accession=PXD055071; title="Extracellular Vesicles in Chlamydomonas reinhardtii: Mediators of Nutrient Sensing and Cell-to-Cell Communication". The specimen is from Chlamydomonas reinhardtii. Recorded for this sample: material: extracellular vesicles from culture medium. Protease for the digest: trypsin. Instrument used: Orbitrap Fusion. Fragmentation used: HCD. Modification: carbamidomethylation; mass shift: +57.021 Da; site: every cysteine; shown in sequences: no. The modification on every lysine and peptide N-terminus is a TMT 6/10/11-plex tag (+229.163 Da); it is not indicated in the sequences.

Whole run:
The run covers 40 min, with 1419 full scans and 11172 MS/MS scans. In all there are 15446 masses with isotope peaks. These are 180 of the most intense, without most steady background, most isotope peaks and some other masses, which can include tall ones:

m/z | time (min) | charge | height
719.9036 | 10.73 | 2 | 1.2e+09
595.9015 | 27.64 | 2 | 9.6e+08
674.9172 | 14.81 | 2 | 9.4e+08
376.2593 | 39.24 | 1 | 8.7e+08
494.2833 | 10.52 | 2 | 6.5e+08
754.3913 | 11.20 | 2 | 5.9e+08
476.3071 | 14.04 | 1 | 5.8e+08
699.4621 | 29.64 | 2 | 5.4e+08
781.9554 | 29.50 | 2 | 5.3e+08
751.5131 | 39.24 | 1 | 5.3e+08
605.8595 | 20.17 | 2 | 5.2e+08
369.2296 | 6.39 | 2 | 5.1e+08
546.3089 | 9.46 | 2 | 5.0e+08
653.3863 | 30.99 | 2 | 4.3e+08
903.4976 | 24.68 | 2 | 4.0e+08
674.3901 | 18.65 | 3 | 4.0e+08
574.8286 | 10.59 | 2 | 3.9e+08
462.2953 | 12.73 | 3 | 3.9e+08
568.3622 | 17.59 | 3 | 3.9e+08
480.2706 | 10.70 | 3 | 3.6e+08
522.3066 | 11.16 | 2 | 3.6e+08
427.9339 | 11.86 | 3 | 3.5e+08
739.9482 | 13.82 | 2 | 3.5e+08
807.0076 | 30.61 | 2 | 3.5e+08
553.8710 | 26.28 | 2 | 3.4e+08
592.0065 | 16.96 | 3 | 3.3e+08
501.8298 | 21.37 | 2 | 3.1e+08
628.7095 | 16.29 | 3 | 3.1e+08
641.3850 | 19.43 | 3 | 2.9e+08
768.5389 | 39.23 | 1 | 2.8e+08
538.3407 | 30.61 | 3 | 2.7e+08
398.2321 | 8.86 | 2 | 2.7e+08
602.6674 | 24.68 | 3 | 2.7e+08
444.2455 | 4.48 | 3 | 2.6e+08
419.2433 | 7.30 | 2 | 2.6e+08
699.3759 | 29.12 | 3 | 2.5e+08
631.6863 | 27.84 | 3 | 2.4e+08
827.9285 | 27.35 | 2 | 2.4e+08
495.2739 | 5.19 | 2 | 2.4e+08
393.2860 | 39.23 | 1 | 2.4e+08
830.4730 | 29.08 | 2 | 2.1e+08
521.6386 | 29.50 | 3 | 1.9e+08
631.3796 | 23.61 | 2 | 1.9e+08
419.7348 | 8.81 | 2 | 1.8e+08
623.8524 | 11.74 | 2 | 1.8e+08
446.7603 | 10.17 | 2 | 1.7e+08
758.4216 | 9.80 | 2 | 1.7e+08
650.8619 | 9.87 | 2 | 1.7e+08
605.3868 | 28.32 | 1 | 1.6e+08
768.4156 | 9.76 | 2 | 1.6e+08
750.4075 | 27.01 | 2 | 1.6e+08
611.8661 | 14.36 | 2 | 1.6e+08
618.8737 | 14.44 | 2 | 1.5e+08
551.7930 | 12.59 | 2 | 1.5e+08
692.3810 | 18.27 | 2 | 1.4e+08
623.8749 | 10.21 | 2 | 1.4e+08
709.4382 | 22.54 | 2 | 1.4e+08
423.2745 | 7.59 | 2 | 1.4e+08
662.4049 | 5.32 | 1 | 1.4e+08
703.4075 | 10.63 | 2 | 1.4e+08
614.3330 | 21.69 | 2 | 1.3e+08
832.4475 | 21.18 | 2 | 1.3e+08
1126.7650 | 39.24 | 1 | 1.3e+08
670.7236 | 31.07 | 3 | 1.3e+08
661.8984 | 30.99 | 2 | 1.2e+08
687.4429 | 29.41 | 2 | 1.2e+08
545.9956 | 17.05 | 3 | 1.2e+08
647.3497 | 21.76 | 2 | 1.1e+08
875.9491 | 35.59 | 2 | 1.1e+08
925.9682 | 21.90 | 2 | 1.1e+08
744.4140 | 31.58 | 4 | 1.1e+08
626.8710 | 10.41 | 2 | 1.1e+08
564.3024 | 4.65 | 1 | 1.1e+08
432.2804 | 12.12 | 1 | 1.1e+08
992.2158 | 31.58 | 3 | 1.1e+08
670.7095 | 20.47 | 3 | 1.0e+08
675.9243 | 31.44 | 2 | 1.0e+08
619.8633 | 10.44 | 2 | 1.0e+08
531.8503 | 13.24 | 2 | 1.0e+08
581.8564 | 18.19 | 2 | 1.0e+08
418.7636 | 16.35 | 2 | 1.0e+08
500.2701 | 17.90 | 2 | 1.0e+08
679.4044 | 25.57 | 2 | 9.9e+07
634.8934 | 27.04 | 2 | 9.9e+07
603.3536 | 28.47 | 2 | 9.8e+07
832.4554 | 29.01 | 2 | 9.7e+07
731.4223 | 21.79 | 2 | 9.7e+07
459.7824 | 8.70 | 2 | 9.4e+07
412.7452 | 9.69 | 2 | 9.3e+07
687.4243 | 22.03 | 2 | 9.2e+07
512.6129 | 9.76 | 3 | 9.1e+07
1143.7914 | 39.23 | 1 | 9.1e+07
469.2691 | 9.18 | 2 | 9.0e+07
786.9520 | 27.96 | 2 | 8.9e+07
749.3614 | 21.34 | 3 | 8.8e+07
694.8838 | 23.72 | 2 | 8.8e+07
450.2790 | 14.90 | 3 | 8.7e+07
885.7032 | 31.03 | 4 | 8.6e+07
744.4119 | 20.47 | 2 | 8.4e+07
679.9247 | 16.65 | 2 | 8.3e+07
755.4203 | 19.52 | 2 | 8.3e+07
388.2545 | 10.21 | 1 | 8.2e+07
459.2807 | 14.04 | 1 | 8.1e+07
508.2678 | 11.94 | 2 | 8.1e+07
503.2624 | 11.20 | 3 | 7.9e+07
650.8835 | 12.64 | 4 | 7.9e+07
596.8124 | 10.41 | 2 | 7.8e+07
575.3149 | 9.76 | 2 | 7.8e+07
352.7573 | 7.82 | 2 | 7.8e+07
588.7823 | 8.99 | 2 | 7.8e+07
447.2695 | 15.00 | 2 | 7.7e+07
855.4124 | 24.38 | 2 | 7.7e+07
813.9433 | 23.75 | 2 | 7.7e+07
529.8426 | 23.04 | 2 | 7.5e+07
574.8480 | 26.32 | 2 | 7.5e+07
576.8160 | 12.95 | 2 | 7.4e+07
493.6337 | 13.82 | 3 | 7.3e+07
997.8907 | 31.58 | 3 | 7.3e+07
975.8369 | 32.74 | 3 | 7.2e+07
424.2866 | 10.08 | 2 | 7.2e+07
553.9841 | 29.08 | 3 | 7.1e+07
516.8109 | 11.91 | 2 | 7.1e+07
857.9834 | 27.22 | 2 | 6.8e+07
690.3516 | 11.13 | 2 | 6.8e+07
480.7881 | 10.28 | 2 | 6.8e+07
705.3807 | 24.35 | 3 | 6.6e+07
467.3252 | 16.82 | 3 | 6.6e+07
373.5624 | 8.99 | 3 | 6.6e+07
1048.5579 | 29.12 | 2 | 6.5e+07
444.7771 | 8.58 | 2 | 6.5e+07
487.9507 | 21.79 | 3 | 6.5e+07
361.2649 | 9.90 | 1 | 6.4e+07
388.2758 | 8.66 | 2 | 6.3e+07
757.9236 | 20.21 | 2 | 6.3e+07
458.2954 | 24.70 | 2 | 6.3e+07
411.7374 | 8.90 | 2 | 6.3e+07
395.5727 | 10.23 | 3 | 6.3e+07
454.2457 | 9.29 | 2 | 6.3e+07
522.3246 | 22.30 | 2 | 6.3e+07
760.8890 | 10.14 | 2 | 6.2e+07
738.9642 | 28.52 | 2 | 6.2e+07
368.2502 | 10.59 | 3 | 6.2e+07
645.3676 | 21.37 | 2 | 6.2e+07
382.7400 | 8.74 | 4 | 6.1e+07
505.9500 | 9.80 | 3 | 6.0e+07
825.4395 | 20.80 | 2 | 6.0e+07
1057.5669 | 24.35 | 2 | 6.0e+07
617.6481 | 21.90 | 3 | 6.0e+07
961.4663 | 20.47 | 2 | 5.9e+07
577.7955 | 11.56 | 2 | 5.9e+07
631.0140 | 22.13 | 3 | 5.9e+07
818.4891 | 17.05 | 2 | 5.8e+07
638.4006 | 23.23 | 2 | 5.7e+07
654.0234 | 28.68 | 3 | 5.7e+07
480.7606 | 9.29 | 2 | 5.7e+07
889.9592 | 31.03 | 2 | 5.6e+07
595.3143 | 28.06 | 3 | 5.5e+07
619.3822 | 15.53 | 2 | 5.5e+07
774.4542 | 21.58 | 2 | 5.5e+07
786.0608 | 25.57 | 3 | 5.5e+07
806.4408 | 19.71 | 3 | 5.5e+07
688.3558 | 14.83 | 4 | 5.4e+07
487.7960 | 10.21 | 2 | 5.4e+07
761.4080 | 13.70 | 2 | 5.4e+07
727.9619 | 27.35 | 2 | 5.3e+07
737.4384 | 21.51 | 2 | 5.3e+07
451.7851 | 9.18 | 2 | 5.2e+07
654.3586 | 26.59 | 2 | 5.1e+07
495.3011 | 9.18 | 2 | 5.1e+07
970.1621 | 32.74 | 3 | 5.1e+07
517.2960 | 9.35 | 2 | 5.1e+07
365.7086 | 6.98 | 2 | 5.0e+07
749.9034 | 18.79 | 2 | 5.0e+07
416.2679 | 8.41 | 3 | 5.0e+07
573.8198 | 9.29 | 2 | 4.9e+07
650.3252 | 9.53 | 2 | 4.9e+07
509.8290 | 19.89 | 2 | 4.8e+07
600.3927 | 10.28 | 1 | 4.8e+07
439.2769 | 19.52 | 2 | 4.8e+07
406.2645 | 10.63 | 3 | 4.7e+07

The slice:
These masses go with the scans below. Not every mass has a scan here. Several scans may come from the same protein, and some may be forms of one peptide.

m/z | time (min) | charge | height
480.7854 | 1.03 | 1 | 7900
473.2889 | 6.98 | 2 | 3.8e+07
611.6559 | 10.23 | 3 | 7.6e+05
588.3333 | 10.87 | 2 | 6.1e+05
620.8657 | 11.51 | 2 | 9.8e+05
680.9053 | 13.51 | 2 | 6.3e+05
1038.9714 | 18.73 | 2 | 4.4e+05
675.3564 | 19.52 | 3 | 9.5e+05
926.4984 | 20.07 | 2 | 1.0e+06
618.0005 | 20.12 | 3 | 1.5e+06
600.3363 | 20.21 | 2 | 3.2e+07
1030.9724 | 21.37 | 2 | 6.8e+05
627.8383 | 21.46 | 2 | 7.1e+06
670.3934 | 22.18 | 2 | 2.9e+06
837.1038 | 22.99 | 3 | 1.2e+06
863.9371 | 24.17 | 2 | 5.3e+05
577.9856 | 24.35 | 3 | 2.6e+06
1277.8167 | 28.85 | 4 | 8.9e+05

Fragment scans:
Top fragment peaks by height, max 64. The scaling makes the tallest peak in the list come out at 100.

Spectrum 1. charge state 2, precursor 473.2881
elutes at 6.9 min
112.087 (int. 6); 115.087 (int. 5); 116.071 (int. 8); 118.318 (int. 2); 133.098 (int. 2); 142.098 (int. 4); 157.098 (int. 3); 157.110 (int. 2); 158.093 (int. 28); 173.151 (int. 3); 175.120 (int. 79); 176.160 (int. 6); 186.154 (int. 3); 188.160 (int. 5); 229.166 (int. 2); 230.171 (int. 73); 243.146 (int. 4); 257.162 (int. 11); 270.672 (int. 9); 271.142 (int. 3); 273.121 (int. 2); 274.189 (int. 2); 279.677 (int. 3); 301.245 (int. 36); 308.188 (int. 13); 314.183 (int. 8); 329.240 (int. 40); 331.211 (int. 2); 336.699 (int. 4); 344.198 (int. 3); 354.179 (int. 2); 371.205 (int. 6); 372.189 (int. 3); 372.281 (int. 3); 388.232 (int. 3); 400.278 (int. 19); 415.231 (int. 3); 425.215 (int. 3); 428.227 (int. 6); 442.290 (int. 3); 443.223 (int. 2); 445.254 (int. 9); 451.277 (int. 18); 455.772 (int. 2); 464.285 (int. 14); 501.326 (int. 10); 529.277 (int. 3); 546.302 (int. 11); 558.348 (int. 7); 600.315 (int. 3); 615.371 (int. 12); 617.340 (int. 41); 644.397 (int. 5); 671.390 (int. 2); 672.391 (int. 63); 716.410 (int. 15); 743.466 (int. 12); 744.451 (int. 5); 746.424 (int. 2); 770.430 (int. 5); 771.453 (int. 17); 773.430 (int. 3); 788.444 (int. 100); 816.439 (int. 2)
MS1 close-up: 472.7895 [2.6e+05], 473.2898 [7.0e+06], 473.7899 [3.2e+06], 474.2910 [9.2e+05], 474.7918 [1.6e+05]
Match: VATGGGVR - very high, 99%
Peak identities: 175.120: y1 | 230.171: tag ion | 672.391: b6 | 617.340: y7 | 329.240: b1 | 301.245: a1 | 158.093: y1-NH3 | 400.278: b2 | 771.453: b7 | 464.285: prec-H2O(2+) | 615.371: b5 | 743.466: a7 | 257.162: y2-NH3 | 546.302: y6 | 501.326: b3 | 445.254: y5 | 314.183: y3-NH3 | 558.348: b4 | 112.087: R-NH3 immonium | 371.205: y4-NH3 | 428.227: y5-NH3 | 644.397: a6 | 600.315: y7-NH3 | 271.142: GGGV internal | 388.232: y4 | 372.281: a2 | 157.098: GV internal | 529.277: y6-NH3 | 274.189: y2 | 331.211: y3 | 273.121: TGGG internal | 157.110: y1-H2O

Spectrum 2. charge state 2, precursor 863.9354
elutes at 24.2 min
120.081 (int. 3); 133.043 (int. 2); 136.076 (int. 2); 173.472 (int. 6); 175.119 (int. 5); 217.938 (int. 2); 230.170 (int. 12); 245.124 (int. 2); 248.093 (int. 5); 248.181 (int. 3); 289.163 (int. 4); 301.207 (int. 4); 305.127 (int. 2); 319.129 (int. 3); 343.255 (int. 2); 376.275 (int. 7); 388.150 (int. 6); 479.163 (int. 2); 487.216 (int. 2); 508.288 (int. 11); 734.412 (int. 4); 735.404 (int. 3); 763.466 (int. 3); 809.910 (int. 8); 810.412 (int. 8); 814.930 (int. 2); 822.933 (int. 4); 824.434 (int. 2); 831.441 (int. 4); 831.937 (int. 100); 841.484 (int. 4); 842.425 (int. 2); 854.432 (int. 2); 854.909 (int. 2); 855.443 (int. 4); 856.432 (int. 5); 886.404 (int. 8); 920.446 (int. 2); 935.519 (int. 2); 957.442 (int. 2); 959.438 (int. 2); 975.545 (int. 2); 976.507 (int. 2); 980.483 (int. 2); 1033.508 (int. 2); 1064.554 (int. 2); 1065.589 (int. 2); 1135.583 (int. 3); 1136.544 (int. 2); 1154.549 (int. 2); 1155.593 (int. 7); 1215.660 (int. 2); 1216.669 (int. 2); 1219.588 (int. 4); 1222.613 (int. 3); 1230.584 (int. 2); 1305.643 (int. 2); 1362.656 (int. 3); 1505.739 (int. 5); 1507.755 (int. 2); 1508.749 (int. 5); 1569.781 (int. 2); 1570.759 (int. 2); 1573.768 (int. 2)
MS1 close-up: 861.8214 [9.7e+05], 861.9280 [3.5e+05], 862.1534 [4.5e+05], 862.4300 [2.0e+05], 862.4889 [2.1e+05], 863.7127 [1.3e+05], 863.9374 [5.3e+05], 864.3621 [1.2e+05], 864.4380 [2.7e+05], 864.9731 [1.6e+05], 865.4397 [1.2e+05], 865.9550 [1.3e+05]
Match: AGM[Oxidation]SAEQIADFVSR - high, 90%
Peak identities: 831.937: prec-CH4SO(2+) | 230.170: tag ion | 508.288: y4 | 1155.593: b10-CH4SO | 175.119: y1 | 1219.588: b10 | 301.207: b1 | 1135.583: y10 | 120.081: F immonium | 1222.613: y11 | 245.124: y2-NH3 | 920.446: b7 | 1305.643: y12-CH4SO | 1064.554: y9 | 1033.508: b8

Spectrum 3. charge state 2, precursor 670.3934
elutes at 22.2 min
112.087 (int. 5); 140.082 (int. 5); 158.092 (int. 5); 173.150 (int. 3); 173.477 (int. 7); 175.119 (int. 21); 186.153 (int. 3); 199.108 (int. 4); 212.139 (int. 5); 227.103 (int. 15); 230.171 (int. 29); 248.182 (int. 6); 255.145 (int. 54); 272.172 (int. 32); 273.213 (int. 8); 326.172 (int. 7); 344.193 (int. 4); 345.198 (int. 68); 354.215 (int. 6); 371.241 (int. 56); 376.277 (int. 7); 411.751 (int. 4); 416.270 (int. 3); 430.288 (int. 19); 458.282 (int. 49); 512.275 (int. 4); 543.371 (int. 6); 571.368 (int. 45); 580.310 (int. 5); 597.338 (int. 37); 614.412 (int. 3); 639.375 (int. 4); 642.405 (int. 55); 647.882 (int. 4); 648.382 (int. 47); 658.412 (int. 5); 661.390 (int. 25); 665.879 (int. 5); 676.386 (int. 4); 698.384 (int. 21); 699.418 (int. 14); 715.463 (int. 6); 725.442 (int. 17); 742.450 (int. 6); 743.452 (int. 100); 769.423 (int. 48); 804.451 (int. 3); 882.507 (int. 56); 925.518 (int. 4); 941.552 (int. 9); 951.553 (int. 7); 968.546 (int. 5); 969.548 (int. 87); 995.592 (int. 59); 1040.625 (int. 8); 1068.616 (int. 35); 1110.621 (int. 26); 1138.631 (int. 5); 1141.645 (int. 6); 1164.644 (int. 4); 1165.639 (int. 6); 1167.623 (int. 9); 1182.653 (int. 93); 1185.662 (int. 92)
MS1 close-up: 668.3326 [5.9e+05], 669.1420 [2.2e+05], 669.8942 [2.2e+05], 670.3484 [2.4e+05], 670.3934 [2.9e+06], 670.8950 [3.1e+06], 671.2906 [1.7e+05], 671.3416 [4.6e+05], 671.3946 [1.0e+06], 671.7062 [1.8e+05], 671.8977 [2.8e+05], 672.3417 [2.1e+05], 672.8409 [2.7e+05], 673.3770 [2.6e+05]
Match: DILATPEVPR - very high, 99%
Peak identities: 743.452: b5 | 969.548: b7 | 345.198: b1 | 995.592: y9 | 882.507: y8 | 371.241: y3 | 642.405: b4 | 255.145: y2-NH3 | 458.282: b2 | 769.423: y7 | 571.368: b3 | 597.338: y5 | 1068.616: b8 | 272.172: y2 | 230.171: tag ion | 661.390: prec-H2O(2+) | 175.119: y1 | 698.384: y6 | 430.288: a2 | 725.442: b5-H2O | 227.103: PE internal | 941.552: a7 | 1040.625: a8 | 326.172: PEV internal | 354.215: y3-NH3 | 543.371: a3 | 112.087: R-NH3 immonium | 580.310: y5-NH3 | 158.092: y1-NH3 | 199.108: TP internal | 614.412: a4

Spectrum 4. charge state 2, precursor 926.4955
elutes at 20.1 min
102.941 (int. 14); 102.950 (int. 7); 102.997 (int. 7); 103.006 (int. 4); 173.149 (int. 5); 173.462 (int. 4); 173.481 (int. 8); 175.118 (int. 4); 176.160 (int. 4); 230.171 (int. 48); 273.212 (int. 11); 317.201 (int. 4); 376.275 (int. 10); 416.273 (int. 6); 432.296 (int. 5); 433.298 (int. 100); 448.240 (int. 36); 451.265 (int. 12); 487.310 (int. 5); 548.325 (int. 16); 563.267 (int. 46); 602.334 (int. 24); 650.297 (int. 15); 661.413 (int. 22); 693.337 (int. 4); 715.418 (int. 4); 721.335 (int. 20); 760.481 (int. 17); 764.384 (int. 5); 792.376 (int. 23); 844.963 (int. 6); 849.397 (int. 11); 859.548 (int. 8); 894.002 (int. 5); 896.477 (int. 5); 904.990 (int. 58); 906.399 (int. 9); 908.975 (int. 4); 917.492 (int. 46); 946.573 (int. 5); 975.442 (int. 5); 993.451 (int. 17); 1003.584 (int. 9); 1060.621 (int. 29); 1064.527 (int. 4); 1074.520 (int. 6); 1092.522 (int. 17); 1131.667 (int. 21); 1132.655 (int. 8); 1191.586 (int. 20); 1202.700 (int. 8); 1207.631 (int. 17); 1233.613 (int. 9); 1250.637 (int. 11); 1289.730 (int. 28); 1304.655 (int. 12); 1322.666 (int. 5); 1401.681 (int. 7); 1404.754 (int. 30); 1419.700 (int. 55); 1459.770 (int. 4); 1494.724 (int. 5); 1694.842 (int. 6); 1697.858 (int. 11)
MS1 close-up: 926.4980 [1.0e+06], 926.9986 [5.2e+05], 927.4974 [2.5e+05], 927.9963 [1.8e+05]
Match: W[Dioxidation]DSAAGGSVVLDGK - high, 90%
Peak identities: 433.298: y2 | 1419.700: b12 | 230.171: tag ion | 917.492: prec-H2O(2+) | 563.267: b2 | 448.240: b1 | 1404.754: y13 | 1060.621: y9 | 1289.730: y12 | 792.376: b5 | 661.413: y4 | 1131.667: y10 | 721.335: b4 | 1191.586: b10 | 760.481: y5 | 993.451: b8 | 1092.522: b9 | 548.325: y3 | 650.297: b3 | 1304.655: b11 | 849.397: b6 | 376.275: y1 | 1202.700: y11 | 859.548: y6 | 1401.681: b12-H2O | 416.273: y2-NH3 | 1074.520: b9-H2O | 946.573: y7 | 975.442: b8-H2O | 764.384: a5 | 1064.527: a9 | 693.337: a4

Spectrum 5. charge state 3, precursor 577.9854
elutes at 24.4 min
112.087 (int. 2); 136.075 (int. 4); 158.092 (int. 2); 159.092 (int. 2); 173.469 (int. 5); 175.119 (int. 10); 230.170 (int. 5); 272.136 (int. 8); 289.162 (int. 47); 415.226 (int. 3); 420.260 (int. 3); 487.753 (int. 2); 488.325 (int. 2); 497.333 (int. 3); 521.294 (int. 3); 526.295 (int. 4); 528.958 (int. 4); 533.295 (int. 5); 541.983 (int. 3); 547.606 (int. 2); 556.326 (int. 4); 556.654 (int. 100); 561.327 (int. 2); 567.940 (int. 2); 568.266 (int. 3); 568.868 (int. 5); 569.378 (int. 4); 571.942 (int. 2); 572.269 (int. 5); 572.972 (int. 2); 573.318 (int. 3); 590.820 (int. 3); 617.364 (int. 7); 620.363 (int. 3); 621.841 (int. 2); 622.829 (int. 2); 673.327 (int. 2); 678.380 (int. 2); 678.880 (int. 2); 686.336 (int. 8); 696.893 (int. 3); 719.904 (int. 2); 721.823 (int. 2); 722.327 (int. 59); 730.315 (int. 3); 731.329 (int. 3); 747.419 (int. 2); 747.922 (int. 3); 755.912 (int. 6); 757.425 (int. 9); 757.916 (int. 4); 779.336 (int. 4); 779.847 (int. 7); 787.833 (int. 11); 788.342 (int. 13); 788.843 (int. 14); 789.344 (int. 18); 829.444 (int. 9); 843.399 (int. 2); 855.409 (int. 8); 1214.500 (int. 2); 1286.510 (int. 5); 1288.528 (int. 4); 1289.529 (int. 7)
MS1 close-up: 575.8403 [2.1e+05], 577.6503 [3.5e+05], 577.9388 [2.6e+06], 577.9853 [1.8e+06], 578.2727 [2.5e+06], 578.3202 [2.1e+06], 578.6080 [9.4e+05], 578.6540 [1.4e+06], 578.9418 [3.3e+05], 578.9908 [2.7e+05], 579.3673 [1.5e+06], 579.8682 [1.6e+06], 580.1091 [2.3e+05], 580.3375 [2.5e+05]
Match: M[Oxidation]LAWRPDEVLTR - high, 90%
Peak identities: 556.654: prec-CH4SO(3+) | 175.119: y1 | 829.444: y7 | 617.364: y5 | 230.170: tag ion | 497.333: b3-CH4SO | 415.226: y7(2+) | 747.419: b4 | 678.880: y11(2+) 13C | 678.380: y11(2+) | 622.829: b8(2+) | 158.092: y1-NH3 | 719.904: b10-H2O(2+) | 112.087: R-NH3 immonium | 159.092: W immonium | 561.327: b3 | 488.325: y4 | 621.841: y10(2+)

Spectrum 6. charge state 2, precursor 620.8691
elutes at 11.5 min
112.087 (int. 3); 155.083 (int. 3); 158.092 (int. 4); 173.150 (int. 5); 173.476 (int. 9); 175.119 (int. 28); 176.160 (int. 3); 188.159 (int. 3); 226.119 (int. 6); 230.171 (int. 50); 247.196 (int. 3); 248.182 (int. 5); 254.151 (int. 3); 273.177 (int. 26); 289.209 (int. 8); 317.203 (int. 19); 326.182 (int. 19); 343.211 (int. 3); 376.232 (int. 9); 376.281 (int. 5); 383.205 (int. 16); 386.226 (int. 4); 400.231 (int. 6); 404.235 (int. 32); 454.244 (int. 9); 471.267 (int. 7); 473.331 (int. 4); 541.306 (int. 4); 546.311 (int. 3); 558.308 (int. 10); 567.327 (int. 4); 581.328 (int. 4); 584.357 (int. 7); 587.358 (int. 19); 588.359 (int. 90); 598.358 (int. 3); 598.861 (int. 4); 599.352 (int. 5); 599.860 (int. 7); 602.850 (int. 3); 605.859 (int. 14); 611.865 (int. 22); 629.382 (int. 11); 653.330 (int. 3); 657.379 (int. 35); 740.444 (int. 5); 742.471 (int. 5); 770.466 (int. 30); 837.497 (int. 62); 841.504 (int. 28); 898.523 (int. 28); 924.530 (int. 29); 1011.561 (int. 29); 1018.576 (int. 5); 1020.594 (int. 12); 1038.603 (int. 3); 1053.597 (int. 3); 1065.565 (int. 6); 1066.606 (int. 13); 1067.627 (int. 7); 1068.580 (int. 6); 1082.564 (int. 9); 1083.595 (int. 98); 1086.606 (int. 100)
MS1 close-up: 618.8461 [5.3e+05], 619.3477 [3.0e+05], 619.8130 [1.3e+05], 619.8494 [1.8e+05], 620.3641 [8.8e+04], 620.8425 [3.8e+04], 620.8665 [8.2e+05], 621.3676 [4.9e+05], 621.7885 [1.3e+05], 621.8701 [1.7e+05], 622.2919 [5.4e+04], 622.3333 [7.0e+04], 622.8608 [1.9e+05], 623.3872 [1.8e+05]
Match: SSPGVIAGPAR - high, 90%
Peak identities: 837.497: y9 | 230.171: tag ion | 657.379: b5 | 404.235: b2 | 770.466: b6 | 924.530: y10 | 175.119: y1 | 841.504: b7 | 898.523: b8 | 611.865: prec-H2O(2+) | 317.203: b1 | 326.182: y3-NH3 | 383.205: y4-NH3 | 1066.606: b10 | 629.382: a5 | 558.308: b4 | 454.244: y5-NH3 | 289.209: a1 | 471.267: y5 | 584.357: y6 | 226.119: AGP internal | 400.231: y4 | 740.444: y8 | 742.471: a6 | 386.226: b2-H2O | 567.327: y6-NH3 | 158.092: y1-NH3 | 343.211: y3 | 254.151: PGV internal | 112.087: R-NH3 immonium | 155.083: PG internal

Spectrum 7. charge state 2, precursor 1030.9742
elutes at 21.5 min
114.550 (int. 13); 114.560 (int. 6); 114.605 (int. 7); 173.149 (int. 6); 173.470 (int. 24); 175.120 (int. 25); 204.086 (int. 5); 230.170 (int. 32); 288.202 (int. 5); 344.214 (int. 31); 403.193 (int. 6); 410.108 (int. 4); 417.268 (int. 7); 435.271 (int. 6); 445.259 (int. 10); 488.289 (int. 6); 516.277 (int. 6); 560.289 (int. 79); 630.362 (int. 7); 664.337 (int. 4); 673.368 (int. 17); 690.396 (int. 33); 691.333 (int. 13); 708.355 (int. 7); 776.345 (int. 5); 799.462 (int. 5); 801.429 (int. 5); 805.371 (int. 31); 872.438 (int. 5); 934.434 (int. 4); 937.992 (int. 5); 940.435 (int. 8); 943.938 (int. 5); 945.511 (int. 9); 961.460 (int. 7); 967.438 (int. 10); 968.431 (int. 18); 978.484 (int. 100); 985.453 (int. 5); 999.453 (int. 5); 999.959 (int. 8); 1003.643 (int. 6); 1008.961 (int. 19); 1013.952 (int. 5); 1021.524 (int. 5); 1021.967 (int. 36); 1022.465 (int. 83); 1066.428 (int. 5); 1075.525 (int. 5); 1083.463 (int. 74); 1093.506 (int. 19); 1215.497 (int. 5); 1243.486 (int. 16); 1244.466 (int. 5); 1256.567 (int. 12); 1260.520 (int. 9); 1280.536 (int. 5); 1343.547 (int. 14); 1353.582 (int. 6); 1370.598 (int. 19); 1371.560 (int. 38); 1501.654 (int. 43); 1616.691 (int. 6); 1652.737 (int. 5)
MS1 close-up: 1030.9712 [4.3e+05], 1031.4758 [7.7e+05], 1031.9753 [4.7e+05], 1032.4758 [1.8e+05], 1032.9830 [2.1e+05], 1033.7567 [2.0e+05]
Match: NTDMNYDCQPGTFLR - very high, 99%
Peak identities: 978.484: y8 | 1022.465: prec-NH3(2+) | 560.289: b3 | 1083.463: b7 | 1501.654: y12 | 1371.560: b9 | 1021.967: prec-H2O(2+) | 690.396: y6 | 230.170: tag ion | 344.214: b1 | 805.371: b5 | 175.120: y1 | 1370.598: y11 | 1093.506: y9 | 968.431: b6 | 673.368: y6-NH3 | 1243.486: b8 | 1343.547: a9 | 691.333: b4 | 1256.567: y10 | 445.259: b2 | 940.435: a6 | 417.268: a2 | 961.460: y8-NH3 | 1353.582: y11-NH3 | 435.271: y3 | 1616.691: y13 | 1066.428: b7-NH3 | 1215.497: a8 | 801.429: y7-NH3 | 288.202: y2

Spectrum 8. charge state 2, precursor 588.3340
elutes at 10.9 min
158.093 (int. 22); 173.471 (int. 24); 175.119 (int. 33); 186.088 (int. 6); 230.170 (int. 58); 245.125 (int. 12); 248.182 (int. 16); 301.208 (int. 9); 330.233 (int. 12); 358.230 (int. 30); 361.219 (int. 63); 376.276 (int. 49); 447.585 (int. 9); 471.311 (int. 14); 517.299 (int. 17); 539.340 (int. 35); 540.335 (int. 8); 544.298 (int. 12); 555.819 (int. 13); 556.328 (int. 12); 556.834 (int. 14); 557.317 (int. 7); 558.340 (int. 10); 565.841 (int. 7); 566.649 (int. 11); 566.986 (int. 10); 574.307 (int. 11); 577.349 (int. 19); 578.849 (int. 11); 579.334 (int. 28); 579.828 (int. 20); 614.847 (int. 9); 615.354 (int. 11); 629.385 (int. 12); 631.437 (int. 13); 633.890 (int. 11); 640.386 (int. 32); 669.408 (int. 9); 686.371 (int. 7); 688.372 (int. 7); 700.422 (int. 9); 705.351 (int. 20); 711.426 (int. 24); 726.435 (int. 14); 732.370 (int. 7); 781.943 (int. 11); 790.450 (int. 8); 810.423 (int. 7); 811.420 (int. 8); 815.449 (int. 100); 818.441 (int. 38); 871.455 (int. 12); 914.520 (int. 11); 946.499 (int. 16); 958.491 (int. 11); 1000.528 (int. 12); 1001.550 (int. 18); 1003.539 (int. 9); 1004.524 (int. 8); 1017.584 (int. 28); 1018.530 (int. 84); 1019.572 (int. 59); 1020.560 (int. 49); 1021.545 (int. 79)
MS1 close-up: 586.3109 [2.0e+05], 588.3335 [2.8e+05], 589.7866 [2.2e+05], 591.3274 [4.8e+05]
Match: QLSAADVSR - very high, 99%
Peak identities: 815.449: b6 | 361.219: y3 | 230.170: tag ion | 818.441: y8 | 175.119: y1 | 358.230: b1 | 579.334: prec-H2O(2+) | 158.093: y1-NH3 | 705.351: y7 | 579.828: prec-NH3(2+) | 1001.550: b8 | 471.311: b2 | 245.125: y2-NH3 | 629.385: b4 | 330.233: a1 | 914.520: b7 | 558.340: b3 | 700.422: b5 | 540.335: b3-H2O

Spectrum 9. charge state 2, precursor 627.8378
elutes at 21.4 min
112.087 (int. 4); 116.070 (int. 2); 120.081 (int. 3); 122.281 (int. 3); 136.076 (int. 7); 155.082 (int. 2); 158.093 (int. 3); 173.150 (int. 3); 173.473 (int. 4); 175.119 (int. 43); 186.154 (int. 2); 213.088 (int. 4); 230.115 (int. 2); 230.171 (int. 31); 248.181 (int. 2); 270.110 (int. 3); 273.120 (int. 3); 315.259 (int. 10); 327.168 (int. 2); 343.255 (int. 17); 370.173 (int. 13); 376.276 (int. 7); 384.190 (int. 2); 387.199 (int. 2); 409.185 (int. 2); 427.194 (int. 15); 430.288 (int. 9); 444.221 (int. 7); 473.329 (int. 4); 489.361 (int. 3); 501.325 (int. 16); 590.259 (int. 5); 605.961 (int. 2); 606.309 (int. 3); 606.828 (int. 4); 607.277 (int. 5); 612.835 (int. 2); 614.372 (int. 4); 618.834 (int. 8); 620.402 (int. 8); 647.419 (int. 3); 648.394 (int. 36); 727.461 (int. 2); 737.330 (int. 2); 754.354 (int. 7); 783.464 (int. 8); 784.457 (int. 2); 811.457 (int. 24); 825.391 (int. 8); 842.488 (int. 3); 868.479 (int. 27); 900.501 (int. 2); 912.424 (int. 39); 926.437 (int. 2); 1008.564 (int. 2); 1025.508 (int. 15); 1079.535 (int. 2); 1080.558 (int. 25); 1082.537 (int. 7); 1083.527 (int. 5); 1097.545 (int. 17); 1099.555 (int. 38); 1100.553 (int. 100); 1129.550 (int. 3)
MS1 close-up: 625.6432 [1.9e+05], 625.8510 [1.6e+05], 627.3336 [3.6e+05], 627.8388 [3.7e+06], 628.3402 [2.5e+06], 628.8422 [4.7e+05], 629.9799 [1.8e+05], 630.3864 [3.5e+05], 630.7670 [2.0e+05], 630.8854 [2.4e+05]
Match: LSAFYGPDR - very high, 99%
Peak identities: 175.119: y1 | 912.424: y8 | 648.394: b4 | 230.171: tag ion | 868.479: b6 | 1080.558: b8 | 811.457: b5 | 343.255: b1 | 501.325: b3 | 427.194: y4-NH3 | 370.173: y3-NH3 | 315.259: a1 | 430.288: b2 | 783.464: a5 | 618.834: prec-H2O(2+) | 620.402: a4 | 825.391: y7 | 444.221: y4 | 754.354: y6 | 136.076: Y immonium | 590.259: y5-NH3 | 473.329: a3 | 112.087: R-NH3 immonium | 213.088: PD internal | 120.081: F immonium | 158.093: y1-NH3 | 270.110: GPD internal | 273.120: y2-NH3 | 387.199: y3 | 737.330: y6-NH3 | 155.082: GP internal

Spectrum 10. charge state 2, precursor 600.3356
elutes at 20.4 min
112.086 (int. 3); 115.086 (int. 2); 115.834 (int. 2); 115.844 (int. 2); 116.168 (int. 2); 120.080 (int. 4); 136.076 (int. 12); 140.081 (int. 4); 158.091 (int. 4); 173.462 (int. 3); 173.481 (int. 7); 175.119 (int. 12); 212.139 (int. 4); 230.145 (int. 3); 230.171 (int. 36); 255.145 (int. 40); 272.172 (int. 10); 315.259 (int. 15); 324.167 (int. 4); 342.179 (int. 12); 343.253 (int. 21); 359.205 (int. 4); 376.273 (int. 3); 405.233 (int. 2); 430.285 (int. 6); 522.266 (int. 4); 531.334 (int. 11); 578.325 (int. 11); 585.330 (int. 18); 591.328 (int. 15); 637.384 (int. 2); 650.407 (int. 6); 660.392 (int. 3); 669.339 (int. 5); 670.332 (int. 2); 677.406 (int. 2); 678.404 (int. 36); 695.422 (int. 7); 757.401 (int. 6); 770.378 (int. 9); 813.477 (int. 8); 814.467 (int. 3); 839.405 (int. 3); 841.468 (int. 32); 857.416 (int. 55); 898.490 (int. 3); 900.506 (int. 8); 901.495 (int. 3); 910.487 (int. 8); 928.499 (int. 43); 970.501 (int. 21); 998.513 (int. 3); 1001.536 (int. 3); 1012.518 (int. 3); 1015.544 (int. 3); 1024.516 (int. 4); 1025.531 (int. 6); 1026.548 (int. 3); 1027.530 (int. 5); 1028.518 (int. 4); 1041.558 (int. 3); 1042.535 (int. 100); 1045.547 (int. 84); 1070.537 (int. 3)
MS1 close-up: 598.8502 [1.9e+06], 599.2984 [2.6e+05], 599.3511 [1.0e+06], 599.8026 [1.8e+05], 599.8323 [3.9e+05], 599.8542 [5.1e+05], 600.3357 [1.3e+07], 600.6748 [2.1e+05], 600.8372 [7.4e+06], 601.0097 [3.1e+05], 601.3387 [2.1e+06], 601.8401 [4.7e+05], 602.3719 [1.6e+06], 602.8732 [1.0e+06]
Match: ISTFYSPR - very high, 99%
Peak identities: 857.416: y7 | 928.499: b6 | 255.145: y2-NH3 | 230.171: tag ion | 678.404: b4 | 841.468: b5 | 343.253: b1 | 591.328: prec-H2O(2+) | 315.259: a1 | 136.076: Y immonium | 175.119: y1 | 342.179: y3-NH3 | 531.334: b3 | 272.172: y2 | 770.378: y6 | 910.487: b6-H2O | 813.477: a5 | 900.506: a6 | 430.285: b2 | 650.407: a4 | 669.339: y5 | 359.205: y3 | 158.091: y1-NH3 | 522.266: y4 | 120.080: F immonium | 660.392: b4-H2O | 112.086: R-NH3 immonium | 839.405: y7-H2O

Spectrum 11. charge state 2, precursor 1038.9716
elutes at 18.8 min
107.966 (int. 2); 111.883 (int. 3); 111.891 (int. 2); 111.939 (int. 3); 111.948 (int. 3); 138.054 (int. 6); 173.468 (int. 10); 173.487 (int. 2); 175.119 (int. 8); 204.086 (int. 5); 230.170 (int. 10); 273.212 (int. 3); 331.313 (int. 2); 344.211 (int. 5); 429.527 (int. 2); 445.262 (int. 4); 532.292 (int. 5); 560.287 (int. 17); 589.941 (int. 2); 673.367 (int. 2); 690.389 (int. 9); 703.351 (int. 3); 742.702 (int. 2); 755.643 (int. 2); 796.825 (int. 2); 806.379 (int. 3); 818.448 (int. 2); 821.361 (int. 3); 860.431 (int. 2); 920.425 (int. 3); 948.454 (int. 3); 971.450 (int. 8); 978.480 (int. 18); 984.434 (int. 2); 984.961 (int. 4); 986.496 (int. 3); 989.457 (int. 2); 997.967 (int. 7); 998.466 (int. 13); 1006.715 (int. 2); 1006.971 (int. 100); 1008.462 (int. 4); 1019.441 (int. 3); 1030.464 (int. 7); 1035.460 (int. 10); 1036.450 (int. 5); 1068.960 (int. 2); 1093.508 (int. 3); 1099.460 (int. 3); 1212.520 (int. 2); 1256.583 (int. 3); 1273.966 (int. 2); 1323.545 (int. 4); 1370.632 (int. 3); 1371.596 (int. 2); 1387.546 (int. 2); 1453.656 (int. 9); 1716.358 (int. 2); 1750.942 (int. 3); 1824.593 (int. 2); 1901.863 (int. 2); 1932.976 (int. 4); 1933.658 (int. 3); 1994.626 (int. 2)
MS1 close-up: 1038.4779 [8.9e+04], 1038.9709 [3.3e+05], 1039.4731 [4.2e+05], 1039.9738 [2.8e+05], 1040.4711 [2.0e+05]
Compared with scan 7, the neutral mass is about 15.99 Da heavier. Recurring here: scan 7's b1, b2, b3, y1, y6, y8, y9 and y10. Shifted by that mass: scan 7's b5 to 821.361, b6 to 984.434, b7 to 1099.460, b9 to 1387.546.
Match: NTDM[Oxidation]NYDCQPGTFLR - very high, 99%
Peak identities: 1006.971: prec-CH4SO(2+) | 978.480: y8 | 560.287: b3 | 1035.460: b7-CH4SO | 230.170: tag ion | 1453.656: y12-CH4SO | 690.389: y6 | 175.119: y1 | 1030.464: prec-NH3(2+) | 532.292: a3 | 344.211: b1 | 1323.545: b9-CH4SO | 445.262: b2 | 1099.460: b7 | 1093.508: y9 | 1370.632: y11 | 1256.583: y10 | 821.361: b5 | 920.425: b6-CH4SO | 1387.546: b9 | 673.367: y6-NH3 | 984.434: b6 | 818.448: y7

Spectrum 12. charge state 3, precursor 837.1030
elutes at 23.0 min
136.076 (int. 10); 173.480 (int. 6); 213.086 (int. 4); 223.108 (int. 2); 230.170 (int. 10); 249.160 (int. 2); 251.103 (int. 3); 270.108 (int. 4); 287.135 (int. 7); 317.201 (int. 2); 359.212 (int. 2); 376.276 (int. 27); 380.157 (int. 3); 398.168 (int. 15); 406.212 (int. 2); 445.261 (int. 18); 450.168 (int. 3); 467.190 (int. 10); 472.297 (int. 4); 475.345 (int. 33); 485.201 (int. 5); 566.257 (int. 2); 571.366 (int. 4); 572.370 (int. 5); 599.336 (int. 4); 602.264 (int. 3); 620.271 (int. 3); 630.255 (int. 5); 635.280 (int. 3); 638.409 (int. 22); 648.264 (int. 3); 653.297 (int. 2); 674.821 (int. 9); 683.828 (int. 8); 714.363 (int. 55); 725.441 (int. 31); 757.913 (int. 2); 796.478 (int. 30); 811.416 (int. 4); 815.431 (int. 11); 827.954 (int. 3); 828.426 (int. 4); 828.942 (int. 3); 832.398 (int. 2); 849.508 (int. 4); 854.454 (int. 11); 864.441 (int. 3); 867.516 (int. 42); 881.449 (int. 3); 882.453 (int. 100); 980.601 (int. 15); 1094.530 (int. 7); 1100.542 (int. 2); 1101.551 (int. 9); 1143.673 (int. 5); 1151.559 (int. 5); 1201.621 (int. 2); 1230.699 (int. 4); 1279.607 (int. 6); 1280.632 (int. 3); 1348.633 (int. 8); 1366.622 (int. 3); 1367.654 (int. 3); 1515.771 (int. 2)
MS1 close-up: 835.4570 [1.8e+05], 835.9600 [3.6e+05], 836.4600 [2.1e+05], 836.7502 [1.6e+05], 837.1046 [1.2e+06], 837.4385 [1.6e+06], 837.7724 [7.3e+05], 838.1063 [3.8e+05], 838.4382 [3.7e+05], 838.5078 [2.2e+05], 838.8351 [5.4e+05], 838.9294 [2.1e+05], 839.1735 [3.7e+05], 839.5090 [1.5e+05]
Match: SQPGDPAPDGQSYIAASYVK - very high, 99%
Peak identities: 882.453: b7 | 714.363: b5 | 867.516: y6 | 475.345: y2 | 725.441: y4 | 796.478: y5 | 376.276: y1 | 638.409: y3 | 445.261: b2 | 398.168: QPGD internal | 980.601: y7 | 854.454: a7 | 136.076: Y immonium | 230.170: tag ion | 1348.633: b12-H2O | 1094.530: b9 | 1279.607: b11 | 1143.673: y8 | 1151.559: b10 | 485.201: PDGQS internal | 270.108: PGD internal | 213.086: DP internal | 599.336: b4 | 1230.699: y9 | 811.416: b6 | 849.508: y6-H2O | 864.441: b7-H2O | 251.103: SY internal | 648.264: PDGQSY internal | 317.201: b1 | 566.257: PAPDGQ internal | 223.108: SY-CO internal

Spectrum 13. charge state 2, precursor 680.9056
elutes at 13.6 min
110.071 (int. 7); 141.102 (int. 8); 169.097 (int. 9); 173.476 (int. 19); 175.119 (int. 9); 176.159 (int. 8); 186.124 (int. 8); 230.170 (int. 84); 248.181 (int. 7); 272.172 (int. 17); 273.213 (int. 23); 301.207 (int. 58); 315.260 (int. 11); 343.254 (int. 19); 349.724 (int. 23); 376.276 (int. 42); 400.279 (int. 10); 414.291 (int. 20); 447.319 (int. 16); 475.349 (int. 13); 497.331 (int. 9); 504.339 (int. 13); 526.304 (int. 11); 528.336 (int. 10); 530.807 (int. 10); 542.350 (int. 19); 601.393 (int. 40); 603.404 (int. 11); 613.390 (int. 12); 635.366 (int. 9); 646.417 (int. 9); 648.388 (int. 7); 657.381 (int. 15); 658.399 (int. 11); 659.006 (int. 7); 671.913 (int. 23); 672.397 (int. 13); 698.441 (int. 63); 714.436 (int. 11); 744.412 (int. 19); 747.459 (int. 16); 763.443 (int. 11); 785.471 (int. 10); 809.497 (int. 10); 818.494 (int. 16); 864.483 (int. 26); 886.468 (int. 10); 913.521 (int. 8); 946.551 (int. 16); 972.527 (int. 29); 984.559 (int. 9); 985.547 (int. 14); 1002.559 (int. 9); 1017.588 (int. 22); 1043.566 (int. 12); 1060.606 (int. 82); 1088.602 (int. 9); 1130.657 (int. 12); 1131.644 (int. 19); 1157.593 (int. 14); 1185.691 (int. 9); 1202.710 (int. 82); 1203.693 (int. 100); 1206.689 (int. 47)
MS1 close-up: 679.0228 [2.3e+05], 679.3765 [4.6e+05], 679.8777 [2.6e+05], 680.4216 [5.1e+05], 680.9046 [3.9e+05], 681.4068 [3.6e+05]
Match: APVTCQVK - very high, 99%
Peak identities: 230.170: tag ion | 1060.606: y7 | 301.207: b1 | 376.276: y1 | 864.483: y5 | 273.213: a1 | 985.547: b7 | 475.349: y2 | 672.397: prec-NH3(2+) | 763.443: y4 | 603.404: y3 | 530.807: y7(2+) | 886.468: b6 | 497.331: b3

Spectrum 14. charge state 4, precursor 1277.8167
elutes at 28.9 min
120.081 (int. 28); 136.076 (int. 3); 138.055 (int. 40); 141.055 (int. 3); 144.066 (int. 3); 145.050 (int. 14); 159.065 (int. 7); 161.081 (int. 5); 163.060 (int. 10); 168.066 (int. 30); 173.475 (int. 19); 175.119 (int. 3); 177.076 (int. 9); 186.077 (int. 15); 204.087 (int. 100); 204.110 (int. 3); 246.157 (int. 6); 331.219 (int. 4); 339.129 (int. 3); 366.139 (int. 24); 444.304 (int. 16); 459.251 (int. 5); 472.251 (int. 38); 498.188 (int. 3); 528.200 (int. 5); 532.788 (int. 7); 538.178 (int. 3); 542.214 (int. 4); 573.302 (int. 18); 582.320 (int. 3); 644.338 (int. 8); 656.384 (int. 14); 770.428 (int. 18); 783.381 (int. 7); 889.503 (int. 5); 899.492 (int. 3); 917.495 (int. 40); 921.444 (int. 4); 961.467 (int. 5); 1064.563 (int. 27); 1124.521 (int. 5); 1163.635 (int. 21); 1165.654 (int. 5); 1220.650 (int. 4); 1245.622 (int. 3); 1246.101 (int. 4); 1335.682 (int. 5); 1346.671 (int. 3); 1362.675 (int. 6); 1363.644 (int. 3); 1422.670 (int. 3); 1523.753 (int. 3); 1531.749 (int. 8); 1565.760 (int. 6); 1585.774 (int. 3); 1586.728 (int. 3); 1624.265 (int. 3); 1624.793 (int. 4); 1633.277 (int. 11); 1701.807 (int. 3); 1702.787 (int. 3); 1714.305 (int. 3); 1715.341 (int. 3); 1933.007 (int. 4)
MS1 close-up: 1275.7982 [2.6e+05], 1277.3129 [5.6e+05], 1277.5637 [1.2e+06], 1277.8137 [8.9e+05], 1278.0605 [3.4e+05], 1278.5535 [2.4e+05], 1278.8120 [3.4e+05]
Match: TIPDGGFFVGDSYDPSSAVYNATPEAR with an N-glycan of about 2044 Da, composition not settled, taking the precursor as the M+2 isotope peak - high, 90%
Peak identities: 204.087: HexNAc oxonium | 917.495: b7 | 138.055: HexNAc fragment oxonium | 472.251: y4 | 168.066: HexNAc-2H2O oxonium | 120.081: F immonium | 1064.563: b8 | 366.139: HexHexNAc oxonium | 1163.635: b9 | 573.302: y5 | 770.428: b6 | 444.304: b2 | 186.077: HexNAc-H2O oxonium | 656.384: b4 | 1633.277: Y1(2+) | 644.338: y6 | 1531.749: Y0(2+) | 246.157: y2 | 1362.675: y13 | 1335.682: b11 | 528.200: Hex2HexNAc oxonium | 889.503: a7 | 331.219: b1 | 921.444: y8 | 1220.650: b10 | 136.076: Y immonium | 144.066: HexNAc fragment oxonium | 1585.774: b13 | 175.119: y1 | 899.492: b7-H2O

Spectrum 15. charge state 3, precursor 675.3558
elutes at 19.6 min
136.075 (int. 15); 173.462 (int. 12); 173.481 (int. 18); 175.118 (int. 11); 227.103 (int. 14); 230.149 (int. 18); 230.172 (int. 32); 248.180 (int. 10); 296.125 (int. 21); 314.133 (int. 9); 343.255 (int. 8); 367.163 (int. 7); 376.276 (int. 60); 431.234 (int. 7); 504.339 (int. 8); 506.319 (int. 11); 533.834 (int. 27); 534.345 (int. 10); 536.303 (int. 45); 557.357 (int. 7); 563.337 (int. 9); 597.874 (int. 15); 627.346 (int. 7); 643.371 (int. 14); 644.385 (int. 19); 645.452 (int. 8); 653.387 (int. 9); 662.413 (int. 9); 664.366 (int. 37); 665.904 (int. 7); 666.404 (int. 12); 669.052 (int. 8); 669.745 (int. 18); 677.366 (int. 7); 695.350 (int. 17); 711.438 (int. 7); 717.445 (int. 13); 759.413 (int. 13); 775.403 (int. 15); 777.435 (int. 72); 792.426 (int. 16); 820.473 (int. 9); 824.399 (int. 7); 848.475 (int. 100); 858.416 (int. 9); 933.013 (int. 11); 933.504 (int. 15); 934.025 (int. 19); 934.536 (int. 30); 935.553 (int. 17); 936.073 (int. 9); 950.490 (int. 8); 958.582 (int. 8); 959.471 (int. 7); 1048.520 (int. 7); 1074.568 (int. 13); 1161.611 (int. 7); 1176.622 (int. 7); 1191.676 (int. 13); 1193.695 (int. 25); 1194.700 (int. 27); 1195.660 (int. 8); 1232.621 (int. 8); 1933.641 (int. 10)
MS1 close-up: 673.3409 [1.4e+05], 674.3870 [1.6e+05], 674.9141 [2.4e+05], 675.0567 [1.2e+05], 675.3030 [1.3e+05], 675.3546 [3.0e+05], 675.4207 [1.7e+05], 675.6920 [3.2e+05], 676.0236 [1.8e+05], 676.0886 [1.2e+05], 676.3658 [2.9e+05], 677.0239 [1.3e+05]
Match: LYGVDAPESAQQCK - very high, 99%
Peak identities: 848.475: b6 | 777.435: b5 | 376.276: y1 | 536.303: y2 | 664.366: y3 | 230.172: tag ion | 296.125: PES-H2O internal | 792.426: y4 | 136.075: Y immonium | 775.403: y4-NH3 | 227.103: PE internal | 759.413: b5-H2O | 1074.568: b8 | 506.319: b2 | 563.337: b3 | 820.473: a6 | 314.133: PES internal | 662.413: b4 | 950.490: y6 | 1232.621: b10 | 343.255: b1 | 1161.611: b9

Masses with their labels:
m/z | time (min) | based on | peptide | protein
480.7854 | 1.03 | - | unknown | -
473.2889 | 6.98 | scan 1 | VATGGGVR | Uncharacterized protein (A0A2K3CXM6)
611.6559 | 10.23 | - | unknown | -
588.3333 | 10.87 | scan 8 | QLSAADVSR | Uncharacterized protein (A0A2K3CXM6)
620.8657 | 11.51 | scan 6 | SSPGVIAGPAR | TNase-like domain-containing protein (A0A2K3E7W0)
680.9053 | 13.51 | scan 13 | APVTCQVK | TNase-like domain-containing protein (A0A2K3E7W0)
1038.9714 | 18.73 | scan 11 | NTDM[Oxidation]NYDCQPGTFLR | a variant or close relative of Uncharacterized protein (A0A2K3CXM6)
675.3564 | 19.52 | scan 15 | LYGVDAPESAQQCK | TNase-like domain-containing protein (A0A2K3E7W0)
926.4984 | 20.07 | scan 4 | W[Dioxidation]DSAAGGSVVLDGK | Uncharacterized protein (A0A2K3CXM6)
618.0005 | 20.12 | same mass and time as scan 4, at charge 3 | W[Dioxidation]DSAAGGSVVLDGK | Uncharacterized protein (A0A2K3CXM6)
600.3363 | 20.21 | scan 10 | ISTFYSPR | Uncharacterized protein (A0A2K3CXM6)
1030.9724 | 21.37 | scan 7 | NTDMNYDCQPGTFLR | a variant or close relative of Uncharacterized protein (A0A2K3CXM6)
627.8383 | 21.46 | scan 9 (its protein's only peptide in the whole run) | LSAFYGPDR | Lhcb3 (rests on one peptide)
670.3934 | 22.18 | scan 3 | DILATPEVPR | Uncharacterized protein (A0A2K3CXM6)
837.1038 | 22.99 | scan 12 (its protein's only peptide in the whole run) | SQPGDPAPDGQSYIAASYVK | folate gamma-glutamyl hydrolase (A8HVE0) (rests on one peptide)
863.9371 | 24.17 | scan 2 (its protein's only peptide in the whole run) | AGM[Oxidation]SAEQIADFVSR | Uncharacterized protein (A0A2K3D6U6) (rests on one peptide)
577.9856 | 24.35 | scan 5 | M[Oxidation]LAWRPDEVLTR | a variant or close relative of Uncharacterized protein (A0A2K3CXM6)
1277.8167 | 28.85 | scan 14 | TIPDGGFFVGDSYDPSSAVYNATPEAR with an N-glycan of about 2044 Da, composition not settled, taking the precursor as the M+2 isotope peak | Uncharacterized protein (A0A2K3CXM6)

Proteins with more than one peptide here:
- Scans 1, 3, 4, 5, 7, 8, 10, 11 and 14: 8 peptides of Uncharacterized protein (CHLRE_14g616700v5, A0A2K3CXM6) or of its close relatives.
- Scans 6, 13 and 15: 3 peptides of TNase-like domain-containing protein (CHLRE_01g048150v5, A0A2K3E7W0). These scans cover residues 64-74, 90-103 and 127-134 of its 290 residues.